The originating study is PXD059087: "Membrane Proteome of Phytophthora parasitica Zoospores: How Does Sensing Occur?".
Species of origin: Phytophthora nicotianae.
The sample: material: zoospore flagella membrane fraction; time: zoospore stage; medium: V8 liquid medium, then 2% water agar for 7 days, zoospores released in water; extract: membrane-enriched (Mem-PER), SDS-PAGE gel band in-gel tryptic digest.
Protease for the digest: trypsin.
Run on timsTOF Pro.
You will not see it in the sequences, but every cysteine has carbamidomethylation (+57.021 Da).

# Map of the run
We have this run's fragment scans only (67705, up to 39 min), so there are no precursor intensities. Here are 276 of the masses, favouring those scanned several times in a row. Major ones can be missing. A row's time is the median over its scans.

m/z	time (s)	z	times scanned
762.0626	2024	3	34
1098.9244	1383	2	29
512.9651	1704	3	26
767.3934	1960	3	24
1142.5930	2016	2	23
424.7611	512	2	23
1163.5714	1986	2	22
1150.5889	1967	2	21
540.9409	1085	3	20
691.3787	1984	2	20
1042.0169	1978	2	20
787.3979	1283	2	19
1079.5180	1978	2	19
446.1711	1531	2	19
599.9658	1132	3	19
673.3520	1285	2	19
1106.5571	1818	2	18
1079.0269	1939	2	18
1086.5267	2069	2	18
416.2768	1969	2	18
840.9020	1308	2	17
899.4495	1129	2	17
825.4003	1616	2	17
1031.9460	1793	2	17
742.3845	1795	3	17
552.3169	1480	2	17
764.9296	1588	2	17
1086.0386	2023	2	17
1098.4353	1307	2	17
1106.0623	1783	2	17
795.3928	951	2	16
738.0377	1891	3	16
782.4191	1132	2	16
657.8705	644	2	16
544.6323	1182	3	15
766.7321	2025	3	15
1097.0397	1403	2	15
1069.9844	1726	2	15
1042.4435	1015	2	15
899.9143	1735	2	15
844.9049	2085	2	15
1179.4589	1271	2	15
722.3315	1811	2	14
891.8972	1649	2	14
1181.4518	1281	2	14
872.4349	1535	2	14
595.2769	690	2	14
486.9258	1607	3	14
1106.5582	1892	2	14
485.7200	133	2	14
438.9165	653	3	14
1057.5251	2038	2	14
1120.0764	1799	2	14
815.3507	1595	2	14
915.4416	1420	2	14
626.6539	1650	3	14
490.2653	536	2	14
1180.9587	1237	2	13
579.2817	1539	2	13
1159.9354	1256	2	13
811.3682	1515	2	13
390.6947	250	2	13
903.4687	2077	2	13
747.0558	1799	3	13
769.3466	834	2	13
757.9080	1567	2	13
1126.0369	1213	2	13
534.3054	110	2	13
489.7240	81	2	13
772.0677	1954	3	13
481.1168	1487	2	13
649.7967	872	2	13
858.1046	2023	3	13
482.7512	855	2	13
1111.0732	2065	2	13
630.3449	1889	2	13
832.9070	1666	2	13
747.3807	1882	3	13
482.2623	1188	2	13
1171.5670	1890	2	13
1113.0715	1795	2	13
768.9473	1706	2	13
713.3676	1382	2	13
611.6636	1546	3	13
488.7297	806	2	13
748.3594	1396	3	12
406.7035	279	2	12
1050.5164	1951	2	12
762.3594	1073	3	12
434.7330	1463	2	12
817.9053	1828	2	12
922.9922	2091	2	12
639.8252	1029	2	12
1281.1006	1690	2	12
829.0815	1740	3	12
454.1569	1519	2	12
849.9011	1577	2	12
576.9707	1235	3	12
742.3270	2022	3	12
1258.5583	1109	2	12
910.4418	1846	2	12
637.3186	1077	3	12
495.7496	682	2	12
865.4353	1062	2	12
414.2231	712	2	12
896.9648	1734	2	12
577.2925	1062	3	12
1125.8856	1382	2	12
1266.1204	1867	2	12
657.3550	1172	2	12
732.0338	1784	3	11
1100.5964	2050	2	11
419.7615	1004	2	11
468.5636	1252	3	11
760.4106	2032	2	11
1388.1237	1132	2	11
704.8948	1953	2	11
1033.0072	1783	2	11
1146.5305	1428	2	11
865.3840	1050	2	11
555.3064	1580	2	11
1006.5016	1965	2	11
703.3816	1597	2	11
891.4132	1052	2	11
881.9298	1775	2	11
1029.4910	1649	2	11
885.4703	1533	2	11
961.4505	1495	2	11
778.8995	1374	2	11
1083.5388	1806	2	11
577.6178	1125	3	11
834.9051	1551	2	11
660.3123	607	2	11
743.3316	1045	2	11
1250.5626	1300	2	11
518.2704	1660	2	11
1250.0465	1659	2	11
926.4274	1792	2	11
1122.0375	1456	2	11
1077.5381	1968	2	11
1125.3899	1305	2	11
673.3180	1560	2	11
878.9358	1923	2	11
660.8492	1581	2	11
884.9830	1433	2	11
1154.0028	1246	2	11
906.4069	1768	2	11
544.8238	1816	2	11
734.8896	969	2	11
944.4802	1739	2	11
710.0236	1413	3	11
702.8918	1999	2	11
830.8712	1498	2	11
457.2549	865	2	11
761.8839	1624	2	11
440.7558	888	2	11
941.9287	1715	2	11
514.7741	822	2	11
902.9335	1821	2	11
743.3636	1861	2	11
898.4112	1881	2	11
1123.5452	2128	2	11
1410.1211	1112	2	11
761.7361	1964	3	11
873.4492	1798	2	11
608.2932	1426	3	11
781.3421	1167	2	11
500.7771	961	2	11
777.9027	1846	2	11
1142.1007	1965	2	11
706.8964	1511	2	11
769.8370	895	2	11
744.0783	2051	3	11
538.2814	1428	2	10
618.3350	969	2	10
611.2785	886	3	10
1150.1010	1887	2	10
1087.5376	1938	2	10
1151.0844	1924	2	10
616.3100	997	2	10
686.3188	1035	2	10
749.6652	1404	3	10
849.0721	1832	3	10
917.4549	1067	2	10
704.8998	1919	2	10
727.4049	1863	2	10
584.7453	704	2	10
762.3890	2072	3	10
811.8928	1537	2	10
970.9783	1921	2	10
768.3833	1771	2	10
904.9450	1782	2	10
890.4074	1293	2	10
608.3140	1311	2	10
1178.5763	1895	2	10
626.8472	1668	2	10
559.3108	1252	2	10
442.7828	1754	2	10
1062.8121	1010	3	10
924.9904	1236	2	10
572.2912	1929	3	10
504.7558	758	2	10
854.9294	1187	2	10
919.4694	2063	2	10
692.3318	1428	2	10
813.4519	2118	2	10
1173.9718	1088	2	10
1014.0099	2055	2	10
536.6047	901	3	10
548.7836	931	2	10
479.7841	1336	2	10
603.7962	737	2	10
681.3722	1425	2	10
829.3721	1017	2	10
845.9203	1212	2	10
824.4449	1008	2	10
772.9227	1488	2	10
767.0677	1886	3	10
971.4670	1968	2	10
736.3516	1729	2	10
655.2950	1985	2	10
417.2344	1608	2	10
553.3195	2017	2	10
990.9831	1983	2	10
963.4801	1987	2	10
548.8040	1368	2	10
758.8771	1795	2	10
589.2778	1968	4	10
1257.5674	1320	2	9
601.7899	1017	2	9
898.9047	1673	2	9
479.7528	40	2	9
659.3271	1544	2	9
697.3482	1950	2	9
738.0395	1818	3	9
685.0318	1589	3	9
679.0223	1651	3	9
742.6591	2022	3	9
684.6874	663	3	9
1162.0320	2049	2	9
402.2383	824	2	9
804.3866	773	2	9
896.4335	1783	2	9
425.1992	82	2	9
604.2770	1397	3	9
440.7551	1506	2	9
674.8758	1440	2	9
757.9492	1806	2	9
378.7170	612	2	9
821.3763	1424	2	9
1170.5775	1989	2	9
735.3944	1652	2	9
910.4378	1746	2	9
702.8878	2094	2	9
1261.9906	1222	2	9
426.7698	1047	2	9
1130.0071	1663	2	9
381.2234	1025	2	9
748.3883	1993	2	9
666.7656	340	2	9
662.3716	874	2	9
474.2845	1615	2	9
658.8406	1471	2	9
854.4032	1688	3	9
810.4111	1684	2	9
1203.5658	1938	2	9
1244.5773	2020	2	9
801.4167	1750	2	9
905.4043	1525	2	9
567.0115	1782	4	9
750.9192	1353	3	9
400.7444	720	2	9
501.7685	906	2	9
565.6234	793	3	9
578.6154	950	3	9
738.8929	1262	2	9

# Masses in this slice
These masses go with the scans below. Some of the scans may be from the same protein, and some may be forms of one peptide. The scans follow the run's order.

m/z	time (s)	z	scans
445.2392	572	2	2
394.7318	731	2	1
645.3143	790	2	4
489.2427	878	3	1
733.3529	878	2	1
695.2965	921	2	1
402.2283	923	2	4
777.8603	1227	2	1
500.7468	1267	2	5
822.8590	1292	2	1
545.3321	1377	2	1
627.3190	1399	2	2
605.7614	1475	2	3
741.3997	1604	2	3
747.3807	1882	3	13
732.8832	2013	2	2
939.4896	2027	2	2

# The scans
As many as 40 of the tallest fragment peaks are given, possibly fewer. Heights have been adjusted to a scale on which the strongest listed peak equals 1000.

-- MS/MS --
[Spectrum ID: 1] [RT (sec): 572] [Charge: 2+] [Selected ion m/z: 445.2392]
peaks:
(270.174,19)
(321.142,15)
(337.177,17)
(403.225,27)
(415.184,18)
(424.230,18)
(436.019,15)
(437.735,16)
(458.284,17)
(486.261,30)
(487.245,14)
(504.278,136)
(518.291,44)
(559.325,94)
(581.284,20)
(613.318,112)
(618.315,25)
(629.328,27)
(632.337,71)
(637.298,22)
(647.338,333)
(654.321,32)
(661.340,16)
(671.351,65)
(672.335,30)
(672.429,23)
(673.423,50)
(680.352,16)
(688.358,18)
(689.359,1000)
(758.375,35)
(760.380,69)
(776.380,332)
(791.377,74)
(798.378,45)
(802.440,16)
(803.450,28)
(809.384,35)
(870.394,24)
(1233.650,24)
Proposed peptide: SLGQTIDR
How sure: very likely
Ions assigned:
403.225: y3
486.261: y4-H2O
487.245: b5
504.278: y4
632.337: y5
671.351: y6-H2O
672.335: y6-NH3
689.359: y6
802.440: y7

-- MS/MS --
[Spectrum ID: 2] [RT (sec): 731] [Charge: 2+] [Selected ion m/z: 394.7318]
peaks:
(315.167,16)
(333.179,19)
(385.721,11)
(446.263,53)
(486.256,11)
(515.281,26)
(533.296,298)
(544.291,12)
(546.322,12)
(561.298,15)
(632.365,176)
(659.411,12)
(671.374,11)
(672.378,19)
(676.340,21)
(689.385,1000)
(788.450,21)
Proposed peptide: VGVSLEGK
How sure: near certain
Ions assigned:
315.167: y3-H2O
333.179: y3
446.263: y4
515.281: y5-H2O
533.296: y5
632.365: y6
671.374: y7-H2O
689.385: y7

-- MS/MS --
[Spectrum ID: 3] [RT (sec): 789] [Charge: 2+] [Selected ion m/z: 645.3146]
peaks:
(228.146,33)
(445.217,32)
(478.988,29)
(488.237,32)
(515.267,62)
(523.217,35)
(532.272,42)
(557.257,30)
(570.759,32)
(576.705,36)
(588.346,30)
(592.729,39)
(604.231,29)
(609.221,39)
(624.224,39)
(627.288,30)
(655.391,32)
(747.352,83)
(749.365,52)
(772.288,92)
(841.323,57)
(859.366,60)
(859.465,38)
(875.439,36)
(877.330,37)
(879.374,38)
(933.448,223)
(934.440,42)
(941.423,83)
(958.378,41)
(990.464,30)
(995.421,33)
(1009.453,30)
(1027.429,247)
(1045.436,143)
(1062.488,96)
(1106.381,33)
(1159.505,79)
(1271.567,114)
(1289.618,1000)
Proposed peptide: INEWNTAAGADK
How sure: very likely
Ions assigned:
532.272: y6
747.352: y8
933.448: y9
1062.488: y10
1159.505: y11-NH3
1289.618: prec

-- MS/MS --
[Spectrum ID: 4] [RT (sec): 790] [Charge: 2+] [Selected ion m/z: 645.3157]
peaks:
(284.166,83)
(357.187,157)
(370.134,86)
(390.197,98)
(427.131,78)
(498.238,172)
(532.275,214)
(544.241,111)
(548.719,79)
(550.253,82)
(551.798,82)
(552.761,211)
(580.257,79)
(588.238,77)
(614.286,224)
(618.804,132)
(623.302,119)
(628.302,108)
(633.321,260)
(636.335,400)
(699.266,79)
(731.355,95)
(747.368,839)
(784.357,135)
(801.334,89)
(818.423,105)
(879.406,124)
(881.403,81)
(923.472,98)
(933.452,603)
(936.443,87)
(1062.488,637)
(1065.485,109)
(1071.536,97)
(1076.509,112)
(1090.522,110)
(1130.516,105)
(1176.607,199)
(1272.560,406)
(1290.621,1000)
The same precursor as scan 3 and at about the same time. Shared peaks include scan 3's y6, y8, y9 and y10.
Proposed peptide: INEWNTAAGADK
How sure: near certain
Ions assigned:
390.197: y4
532.275: y6
580.257: y11-NH3 2+
633.321: y7
747.368: y8
933.452: y9
1062.488: y10

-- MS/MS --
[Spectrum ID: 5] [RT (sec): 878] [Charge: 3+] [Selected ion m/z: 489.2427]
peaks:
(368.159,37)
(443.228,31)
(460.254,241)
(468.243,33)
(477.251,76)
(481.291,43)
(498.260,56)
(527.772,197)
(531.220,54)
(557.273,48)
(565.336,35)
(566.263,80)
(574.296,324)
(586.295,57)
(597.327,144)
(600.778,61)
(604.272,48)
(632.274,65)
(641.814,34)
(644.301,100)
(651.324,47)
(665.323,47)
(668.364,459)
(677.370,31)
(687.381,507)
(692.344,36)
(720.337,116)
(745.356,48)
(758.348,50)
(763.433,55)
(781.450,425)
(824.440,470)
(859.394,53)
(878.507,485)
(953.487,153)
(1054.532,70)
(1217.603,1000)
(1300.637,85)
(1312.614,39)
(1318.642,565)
Proposed peptide: FTYTEHLNPSTR
How sure: near certain
Ions assigned:
368.159: TEH internal
443.228: y4-NH3
460.254: y4
468.243: y8-H2O 2+
477.251: y8 2+
527.772: y9 2+
531.220: YTEH internal
557.273: y5-NH3
574.296: y5
687.381: y6
824.440: y7
953.487: y8
1054.532: y9
1217.603: y10
1300.637: y11-H2O
1318.642: y11

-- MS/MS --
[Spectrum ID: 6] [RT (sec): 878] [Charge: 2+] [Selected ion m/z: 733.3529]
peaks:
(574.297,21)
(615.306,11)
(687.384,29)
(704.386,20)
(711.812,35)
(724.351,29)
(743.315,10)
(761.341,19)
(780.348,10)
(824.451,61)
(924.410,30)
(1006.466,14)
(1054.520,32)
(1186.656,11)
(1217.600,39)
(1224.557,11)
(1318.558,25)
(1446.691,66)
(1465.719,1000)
The same neutral mass as scan 5, in a different charge state and at about the same time. The peaks in common include scan 5's y5, y6, y7, y9 and y10.
Proposed peptide: FTYTEHLNPSTR
How sure: very likely
Ions assigned:
574.297: y5
687.384: y6
724.351: prec-H2O 2+
761.341: b6-H2O
824.451: y7
1006.466: b8
1054.520: y9
1217.600: y10
1465.719: prec

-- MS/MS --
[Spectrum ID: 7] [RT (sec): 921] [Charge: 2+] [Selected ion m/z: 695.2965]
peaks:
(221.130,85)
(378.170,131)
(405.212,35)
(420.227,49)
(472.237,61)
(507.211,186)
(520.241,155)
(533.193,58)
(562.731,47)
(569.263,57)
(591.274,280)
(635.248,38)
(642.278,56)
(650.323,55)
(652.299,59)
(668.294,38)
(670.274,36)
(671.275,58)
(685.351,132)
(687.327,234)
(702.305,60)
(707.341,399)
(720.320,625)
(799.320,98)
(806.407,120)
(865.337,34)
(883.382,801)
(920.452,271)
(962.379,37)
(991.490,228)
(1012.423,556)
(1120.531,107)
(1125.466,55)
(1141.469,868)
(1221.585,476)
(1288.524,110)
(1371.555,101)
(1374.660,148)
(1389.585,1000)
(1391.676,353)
Proposed peptide: TFEEYEADTER
How sure: near certain
Ions assigned:
221.130: a2
378.170: b3
405.212: y3
507.211: b4
520.241: y4
562.731: y9-NH3 2+
591.274: y5
642.278: a5
670.274: b5
702.305: y6-H2O
720.320: y6
799.320: b6
883.382: y7
1012.423: y8
1141.469: y9
1288.524: y10
1389.585: prec

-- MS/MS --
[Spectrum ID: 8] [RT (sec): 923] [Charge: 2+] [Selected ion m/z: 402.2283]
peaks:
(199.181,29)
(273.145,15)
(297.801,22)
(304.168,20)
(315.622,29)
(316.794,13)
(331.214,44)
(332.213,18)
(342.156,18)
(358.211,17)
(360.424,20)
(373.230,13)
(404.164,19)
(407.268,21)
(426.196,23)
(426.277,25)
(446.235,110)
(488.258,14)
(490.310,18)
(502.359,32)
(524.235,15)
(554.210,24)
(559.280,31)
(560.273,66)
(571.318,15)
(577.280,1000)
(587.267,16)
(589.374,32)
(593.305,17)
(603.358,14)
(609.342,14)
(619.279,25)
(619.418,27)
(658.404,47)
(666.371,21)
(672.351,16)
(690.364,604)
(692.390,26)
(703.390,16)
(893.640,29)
Proposed peptide: LIMDGVR
How sure: toss-up
Other contenders: IIMDGVR (toss-up); LLMDGVR (long shot)
Ions assigned for the first candidate:
199.181: a2
331.214: y3
358.211: b3
446.235: y4
577.280: y5
672.351: y6-H2O
690.364: y6

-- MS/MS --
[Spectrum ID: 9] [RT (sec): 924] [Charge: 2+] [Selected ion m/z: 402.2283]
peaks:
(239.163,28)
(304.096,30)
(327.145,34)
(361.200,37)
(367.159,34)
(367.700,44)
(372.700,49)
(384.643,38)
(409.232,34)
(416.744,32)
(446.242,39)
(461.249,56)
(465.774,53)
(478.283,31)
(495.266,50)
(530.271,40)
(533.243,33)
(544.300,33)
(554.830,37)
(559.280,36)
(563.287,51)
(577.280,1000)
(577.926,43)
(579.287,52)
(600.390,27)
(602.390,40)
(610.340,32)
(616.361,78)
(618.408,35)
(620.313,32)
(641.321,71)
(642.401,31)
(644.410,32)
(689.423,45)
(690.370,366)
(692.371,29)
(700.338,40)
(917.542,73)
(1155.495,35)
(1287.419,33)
Proposed peptide: LIMDGVR
How sure: toss-up
Other contenders: IIMDGVR (long shot); LLMDGVR (long shot)
Ions assigned for the first candidate:
304.096: MDG internal
446.242: y4
530.271: b5
577.280: y5
690.370: y6

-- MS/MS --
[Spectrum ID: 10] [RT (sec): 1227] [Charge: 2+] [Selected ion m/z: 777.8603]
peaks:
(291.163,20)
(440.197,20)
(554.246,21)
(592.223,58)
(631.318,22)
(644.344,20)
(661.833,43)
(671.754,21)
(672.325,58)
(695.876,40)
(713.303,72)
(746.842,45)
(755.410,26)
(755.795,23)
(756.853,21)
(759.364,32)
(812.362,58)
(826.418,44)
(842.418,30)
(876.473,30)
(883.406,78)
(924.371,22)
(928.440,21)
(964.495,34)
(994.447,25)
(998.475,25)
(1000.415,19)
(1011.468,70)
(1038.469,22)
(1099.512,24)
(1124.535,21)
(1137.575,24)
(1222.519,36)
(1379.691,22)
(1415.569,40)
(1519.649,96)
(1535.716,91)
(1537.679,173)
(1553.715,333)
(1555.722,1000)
Proposed peptide: VDSEIQAVCDGYAK
How sure: very likely
Ions assigned:
672.325: b6
713.303: y6
812.362: y7
842.418: b8
883.406: y8
994.447: y9-NH3
1011.468: y9
1124.535: y10

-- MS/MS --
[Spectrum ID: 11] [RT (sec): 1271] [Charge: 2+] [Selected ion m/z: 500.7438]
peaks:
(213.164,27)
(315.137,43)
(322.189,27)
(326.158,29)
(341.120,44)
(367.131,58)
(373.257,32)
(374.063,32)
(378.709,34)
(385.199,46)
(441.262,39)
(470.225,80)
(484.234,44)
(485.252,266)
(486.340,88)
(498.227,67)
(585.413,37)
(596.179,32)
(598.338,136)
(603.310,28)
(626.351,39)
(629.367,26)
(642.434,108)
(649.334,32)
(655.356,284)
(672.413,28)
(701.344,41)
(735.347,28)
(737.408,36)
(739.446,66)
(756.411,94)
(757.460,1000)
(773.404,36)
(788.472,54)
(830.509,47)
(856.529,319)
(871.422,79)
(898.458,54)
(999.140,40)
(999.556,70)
Proposed peptide: EDTGLYFR
How sure: near certain
Ions assigned:
322.189: y2
378.709: y6 2+
485.252: y3
498.227: b5-H2O
598.338: y4
655.356: y5
756.411: y6
871.422: y7

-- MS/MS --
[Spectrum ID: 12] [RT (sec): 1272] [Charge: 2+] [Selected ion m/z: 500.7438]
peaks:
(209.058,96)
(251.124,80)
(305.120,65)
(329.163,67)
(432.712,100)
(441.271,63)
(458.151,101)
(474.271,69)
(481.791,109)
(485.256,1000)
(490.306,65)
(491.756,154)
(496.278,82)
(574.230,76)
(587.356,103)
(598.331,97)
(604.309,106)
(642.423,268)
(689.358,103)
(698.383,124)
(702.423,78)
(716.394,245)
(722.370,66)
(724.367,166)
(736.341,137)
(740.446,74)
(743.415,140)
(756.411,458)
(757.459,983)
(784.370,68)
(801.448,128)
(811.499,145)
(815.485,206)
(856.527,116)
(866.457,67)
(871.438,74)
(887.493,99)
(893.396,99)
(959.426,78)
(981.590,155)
Same precursor as scan 11 and at about the same time. Recurring here: scan 11's y3, y4, y6 and y7.
Proposed peptide: EDTGLYFR
How sure: very likely
Ions assigned:
485.256: y3
598.331: y4
756.411: y6
871.438: y7

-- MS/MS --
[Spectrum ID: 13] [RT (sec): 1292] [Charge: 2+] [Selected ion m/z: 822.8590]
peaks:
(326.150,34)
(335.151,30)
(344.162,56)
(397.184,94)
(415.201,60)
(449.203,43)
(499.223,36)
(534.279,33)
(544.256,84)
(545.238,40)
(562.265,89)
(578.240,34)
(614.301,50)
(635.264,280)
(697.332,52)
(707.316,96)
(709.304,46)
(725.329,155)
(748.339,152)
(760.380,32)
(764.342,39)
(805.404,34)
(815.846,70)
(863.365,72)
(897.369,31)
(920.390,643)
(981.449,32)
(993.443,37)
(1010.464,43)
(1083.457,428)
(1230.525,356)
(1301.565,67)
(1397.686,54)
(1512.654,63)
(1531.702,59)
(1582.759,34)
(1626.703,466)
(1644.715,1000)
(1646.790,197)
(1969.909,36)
Proposed peptide: GGQTAFYGDLGENCR
How sure: near certain
Ions assigned:
326.150: b4-H2O
335.151: y2
344.162: b4
397.184: b5-H2O
415.201: b5
449.203: y3
544.256: b6-H2O
545.238: b6-NH3
562.265: b6
578.240: y4
635.264: y5
697.332: a7
707.316: b7-H2O
725.329: b7
748.339: y6
764.342: b8-H2O
863.365: y7
897.369: b9
920.390: y8
993.443: b10-NH3
1010.464: b10
1083.457: y9
1230.525: y10
1301.565: y11
1512.654: y13-H2O
1644.715: prec

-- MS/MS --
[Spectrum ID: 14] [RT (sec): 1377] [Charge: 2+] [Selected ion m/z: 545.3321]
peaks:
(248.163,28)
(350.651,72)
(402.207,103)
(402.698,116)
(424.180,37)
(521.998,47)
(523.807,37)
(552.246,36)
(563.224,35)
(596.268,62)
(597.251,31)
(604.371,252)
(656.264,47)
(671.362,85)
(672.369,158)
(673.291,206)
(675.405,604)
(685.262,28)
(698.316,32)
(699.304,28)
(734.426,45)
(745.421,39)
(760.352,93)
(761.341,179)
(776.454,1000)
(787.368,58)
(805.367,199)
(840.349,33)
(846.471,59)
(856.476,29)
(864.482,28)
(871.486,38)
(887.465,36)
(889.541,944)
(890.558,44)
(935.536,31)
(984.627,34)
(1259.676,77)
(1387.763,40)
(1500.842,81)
Proposed peptide: SIITAGSIVTK
How sure: near certain
Ions assigned:
248.163: y2
604.371: y6
675.405: y7
776.454: y8
889.541: y9
984.627: y10-H2O

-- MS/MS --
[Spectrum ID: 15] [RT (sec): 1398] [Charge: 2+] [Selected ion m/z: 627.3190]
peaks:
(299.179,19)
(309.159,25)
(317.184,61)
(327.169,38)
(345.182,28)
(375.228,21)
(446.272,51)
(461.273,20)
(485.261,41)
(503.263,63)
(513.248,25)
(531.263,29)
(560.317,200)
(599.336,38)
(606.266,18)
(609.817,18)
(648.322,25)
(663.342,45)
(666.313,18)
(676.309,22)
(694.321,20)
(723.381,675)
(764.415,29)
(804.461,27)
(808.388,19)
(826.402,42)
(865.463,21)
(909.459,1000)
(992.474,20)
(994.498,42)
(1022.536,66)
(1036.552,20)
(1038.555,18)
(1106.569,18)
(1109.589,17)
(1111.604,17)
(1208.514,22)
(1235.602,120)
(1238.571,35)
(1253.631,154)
Proposed peptide: GSSIWYNATVR
How sure: near certain
Ions assigned:
317.184: a4
327.169: b4-H2O
345.182: b4
375.228: y3
446.272: y4
503.263: y8-NH3 2+
513.248: b5-H2O
531.263: b5
560.317: y5
676.309: b6-H2O
694.321: b6
723.381: y6
909.459: y7
1022.536: y8
1109.589: y9
1253.631: prec

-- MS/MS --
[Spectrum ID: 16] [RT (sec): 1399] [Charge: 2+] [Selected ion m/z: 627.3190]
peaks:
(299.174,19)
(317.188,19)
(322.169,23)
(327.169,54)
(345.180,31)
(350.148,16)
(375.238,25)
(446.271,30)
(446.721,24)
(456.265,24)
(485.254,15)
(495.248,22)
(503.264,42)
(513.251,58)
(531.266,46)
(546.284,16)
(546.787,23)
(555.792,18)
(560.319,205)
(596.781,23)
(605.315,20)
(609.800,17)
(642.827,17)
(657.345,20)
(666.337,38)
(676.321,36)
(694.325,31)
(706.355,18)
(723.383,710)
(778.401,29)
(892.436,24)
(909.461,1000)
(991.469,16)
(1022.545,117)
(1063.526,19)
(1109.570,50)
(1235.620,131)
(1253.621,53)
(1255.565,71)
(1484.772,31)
Same precursor as scan 15 and at about the same time. Recurring here: scan 15's b6, y3, y4, y5, y6, y7, y8 and y9.
Proposed peptide: GSSIWYNATVR
How sure: near certain
Ions assigned:
327.169: b4-H2O
345.180: b4
375.238: y3
446.271: y4
446.721: y7-NH3 2+
503.264: y8-NH3 2+
513.251: b5-H2O
531.266: b5
546.284: y9-H2O 2+
546.787: y9-NH3 2+
560.319: y5
676.321: b6-H2O
694.325: b6
706.355: y6-NH3
723.383: y6
892.436: y7-NH3
909.461: y7
1022.545: y8
1109.570: y9

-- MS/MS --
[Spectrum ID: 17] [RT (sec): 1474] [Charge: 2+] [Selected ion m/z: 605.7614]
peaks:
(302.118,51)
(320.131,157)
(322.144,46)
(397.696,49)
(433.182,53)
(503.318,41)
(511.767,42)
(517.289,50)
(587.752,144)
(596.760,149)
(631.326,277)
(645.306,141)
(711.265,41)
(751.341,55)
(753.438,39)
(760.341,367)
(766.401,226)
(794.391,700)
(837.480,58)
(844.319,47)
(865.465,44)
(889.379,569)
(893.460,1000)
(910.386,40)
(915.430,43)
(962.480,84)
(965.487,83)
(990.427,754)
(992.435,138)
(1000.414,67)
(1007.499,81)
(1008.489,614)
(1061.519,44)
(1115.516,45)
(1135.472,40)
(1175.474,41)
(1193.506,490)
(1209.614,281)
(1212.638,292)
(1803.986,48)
Proposed peptide: GYTEDYFGMK
How sure: very likely
Ions assigned:
322.144: b3
596.760: prec-H2O 2+
645.306: y5
711.265: b6-H2O
760.341: y6
889.379: y7
990.427: y8
1135.472: y9-H2O

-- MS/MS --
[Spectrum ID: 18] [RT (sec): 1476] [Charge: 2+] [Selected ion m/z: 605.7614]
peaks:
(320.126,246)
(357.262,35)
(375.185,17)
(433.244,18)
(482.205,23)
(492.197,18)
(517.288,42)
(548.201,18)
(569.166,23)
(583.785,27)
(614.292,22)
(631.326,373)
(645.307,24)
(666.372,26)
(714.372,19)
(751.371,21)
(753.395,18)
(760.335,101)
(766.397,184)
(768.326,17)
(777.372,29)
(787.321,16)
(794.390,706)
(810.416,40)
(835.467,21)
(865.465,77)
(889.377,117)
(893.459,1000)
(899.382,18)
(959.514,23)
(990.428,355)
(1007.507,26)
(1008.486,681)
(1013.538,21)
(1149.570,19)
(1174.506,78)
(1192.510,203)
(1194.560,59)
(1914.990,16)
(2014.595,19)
Same precursor as scan 17 and at about the same time. Recurring here: that scan's y5, y6, y7 and y8.
Proposed peptide: GYTEDYFGMK
How sure: very likely
Ions assigned:
548.201: b5-H2O
645.307: y5
760.335: y6
889.377: y7
990.428: y8

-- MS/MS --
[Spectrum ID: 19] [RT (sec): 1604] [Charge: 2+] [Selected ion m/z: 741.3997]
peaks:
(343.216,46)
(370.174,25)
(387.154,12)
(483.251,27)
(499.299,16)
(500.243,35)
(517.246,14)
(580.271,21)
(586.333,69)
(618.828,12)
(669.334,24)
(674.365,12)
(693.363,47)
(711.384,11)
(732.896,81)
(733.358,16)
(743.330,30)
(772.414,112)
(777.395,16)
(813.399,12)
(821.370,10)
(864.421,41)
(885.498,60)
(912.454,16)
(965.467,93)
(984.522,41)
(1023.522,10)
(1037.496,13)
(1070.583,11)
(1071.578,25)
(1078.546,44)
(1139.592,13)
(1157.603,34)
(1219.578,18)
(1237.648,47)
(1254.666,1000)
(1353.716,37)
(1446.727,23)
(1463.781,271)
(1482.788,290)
Proposed peptide: QVPSGQLWSGVPAR
How sure: near certain
Ions assigned:
370.174: PSGQ internal
499.299: y5
580.271: b6-NH3
586.333: y6
618.828: y12-H2O 2+
669.334: PSGQLW internal
693.363: b7-NH3
732.896: prec-NH3 2+
772.414: y7
885.498: y8
1070.583: y10
1139.592: b11
1157.603: y11
1237.648: y12-NH3
1254.666: y12
1353.716: y13

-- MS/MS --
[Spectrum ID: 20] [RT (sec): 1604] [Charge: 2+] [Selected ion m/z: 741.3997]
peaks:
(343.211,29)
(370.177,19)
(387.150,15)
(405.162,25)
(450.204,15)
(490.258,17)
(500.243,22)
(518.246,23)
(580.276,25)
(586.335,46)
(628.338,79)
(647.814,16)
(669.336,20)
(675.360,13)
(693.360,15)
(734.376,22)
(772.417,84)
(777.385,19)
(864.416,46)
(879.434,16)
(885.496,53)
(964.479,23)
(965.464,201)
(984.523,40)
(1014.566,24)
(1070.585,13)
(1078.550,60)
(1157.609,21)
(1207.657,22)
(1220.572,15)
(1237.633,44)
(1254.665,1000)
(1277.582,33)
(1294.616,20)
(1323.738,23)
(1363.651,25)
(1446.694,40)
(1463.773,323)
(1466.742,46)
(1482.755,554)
The same precursor as scan 19 and at about the same time. Shared peaks include that scan's y6, y7, y8, y10, y11 and y12.
Proposed peptide: QVPSGQLWSGVPAR
How sure: near certain
Ions assigned:
343.211: y3
370.177: PSGQ internal
580.276: b6-NH3
586.335: y6
669.336: PSGQLW internal
693.360: b7-NH3
772.417: y7
879.434: b8-NH3
885.496: y8
1070.585: y10
1157.609: y11
1237.633: y12-NH3
1254.665: y12

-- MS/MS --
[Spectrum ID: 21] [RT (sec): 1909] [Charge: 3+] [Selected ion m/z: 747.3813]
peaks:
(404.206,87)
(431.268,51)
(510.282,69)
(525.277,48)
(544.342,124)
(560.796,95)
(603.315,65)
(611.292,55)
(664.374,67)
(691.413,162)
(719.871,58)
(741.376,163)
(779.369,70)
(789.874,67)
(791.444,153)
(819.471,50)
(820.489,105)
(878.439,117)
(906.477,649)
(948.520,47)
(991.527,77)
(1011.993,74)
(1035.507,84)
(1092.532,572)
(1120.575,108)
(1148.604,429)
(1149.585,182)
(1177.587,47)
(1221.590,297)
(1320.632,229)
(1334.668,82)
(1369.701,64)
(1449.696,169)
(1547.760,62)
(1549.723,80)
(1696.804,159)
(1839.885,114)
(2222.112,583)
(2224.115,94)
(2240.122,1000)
Proposed peptide: GLPPPEPAFIHNYVFDRN[Deamidated]R
How sure: toss-up
Other contenders: GLPPPEPAFIHN[Deamidated]YVFDRNR (long shot)
Ions assigned for the first candidate:
404.206: y6 2+
611.292: y9 2+
741.376: y11 2+
906.477: b9
1035.507: y17 2+
1120.575: prec 2+
1221.590: y9
1334.668: y10

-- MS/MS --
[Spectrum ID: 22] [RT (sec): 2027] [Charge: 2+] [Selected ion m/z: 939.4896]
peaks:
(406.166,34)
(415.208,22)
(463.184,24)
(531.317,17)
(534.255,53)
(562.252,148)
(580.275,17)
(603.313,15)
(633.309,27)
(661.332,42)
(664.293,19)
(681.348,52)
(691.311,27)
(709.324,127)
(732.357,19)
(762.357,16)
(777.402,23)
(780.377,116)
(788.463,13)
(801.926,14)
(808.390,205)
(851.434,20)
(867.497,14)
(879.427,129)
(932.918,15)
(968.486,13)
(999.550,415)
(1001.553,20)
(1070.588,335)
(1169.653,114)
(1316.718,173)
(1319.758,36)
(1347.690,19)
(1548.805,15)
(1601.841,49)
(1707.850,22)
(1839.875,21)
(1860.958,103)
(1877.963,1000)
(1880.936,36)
Proposed peptide: FEEGVFVAPNASVIGDVK
How sure: near certain
Ions assigned:
406.166: b3
463.184: b4
531.317: y5
534.255: a5
562.252: b5
691.311: b6-H2O
709.324: b6
788.463: y8
808.390: b7
851.434: a8
879.427: b8
999.550: y10
1070.588: y11
1169.653: y12
1316.718: y13
1601.841: y16
1877.963: prec

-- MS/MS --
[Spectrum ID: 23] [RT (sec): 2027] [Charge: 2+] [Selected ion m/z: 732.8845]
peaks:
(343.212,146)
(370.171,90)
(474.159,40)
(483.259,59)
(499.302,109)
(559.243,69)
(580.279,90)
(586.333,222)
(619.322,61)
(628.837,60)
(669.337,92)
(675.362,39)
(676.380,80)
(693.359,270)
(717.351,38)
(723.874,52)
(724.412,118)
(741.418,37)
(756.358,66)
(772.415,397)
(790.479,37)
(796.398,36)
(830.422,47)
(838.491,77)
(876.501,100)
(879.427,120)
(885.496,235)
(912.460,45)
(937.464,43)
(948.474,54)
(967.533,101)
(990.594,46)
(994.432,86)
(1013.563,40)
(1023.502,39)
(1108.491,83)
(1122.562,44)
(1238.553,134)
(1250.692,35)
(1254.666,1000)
Relative to scan 19, this peptide measures about 17.03 Da lighter. Recurring here: scan 19's y5, y6, y7, y8 and y12. Moved by the same mass: that scan's b11 to 1122.562.
Proposed peptide: [Gln->pyro-Glu]-QVPSGQLWSGVPAR
How sure: near certain
Ions assigned:
343.212: y3
483.259: PSGQL internal
499.302: y5
580.279: b6
586.333: y6
619.322: y12-NH3 2+
669.337: PSGQLW internal
675.362: b7-H2O
693.359: b7
723.874: prec-H2O 2+
772.415: y7
879.427: b8
885.496: y8
948.474: b9-H2O
1013.563: y9
1023.502: b10
1122.562: b11
1254.666: y12

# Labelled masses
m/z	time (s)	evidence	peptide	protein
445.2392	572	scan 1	SLGQTIDR	Ubiquitin-associated domain-containing protein 2 (A0A0W8CDK1)
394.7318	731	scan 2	VGVSLEGK	Ubiquitin-associated domain-containing protein 2 (A0A0W8CDK1)
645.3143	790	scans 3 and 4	INEWNTAAGADK	glucan endo-1,3-beta-D-glucosidase (W2I5L5)
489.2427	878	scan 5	FTYTEHLNPSTR	Ubiquitin-associated domain-containing protein 2 (A0A0W8CDK1)
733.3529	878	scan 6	FTYTEHLNPSTR	Ubiquitin-associated domain-containing protein 2 (A0A0W8CDK1)
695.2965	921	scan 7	TFEEYEADTER	Ubiquitin-associated domain-containing protein 2 (A0A0W8CDK1)
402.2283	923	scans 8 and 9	LIMDGVR (I or L uncertain)	ABC transporter G family member 29 (A0A0W8BP81)
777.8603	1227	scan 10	VDSEIQAVCDGYAK	glucan endo-1,3-beta-D-glucosidase (W2I5L5)
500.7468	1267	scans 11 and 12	EDTGLYFR	Ubiquitin-associated domain-containing protein 2 (A0A0W8CDK1)
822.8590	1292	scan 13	GGQTAFYGDLGENCR	ABC transporter G family member 29 (A0A0W8BP81)
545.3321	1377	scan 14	SIITAGSIVTK	Ubiquitin-associated domain-containing protein 2 (A0A0W8CDK1)
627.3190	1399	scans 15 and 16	GSSIWYNATVR	Ubiquitin-associated domain-containing protein 2 (A0A0W8CDK1)
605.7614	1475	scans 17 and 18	GYTEDYFGMK	ABC transporter G family member 29 (A0A0W8BP81)
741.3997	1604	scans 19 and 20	QVPSGQLWSGVPAR	Ubiquitin-associated domain-containing protein 2 (A0A0W8CDK1)
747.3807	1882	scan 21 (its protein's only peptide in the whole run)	GLPPPEPAFIHNYVFDRN[Deamidated]R (only a guess)	alcohol dehydrogenase (A0A0W8DFR3), if the peptide is right (rests on one peptide)
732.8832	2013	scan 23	[Gln->pyro-Glu]-QVPSGQLWSGVPAR	Ubiquitin-associated domain-containing protein 2 (A0A0W8CDK1)
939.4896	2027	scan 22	FEEGVFVAPNASVIGDVK	Ubiquitin-associated domain-containing protein 2 (A0A0W8CDK1)

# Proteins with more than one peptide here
- Scans 1, 2, 5, 6, 7, 11, 12, 14, 15, 16, 19, 20, 22 and 23: 9 peptides of Ubiquitin-associated domain-containing protein 2 (AM587_10008953, A0A0W8CDK1). These scans cover residues 12-39, 50-67, 71-81, 153-163, 166-179, 213-223 and 243-250 of its 251 residues.
- Scans 3, 4 and 10: 2 peptides of glucan endo-1,3-beta-D-glucosidase (L916_17980, W2I5L5). These scans cover residues 90-103 and 154-165 of its 458 residues.
- Scans 8, 9, 13, 17 and 18: 3 peptides of ABC transporter G family member 29 (AM587_10013704, A0A0W8BP81). These scans cover residues 929-935, 968-982 and 1323-1332 of its 1366 residues.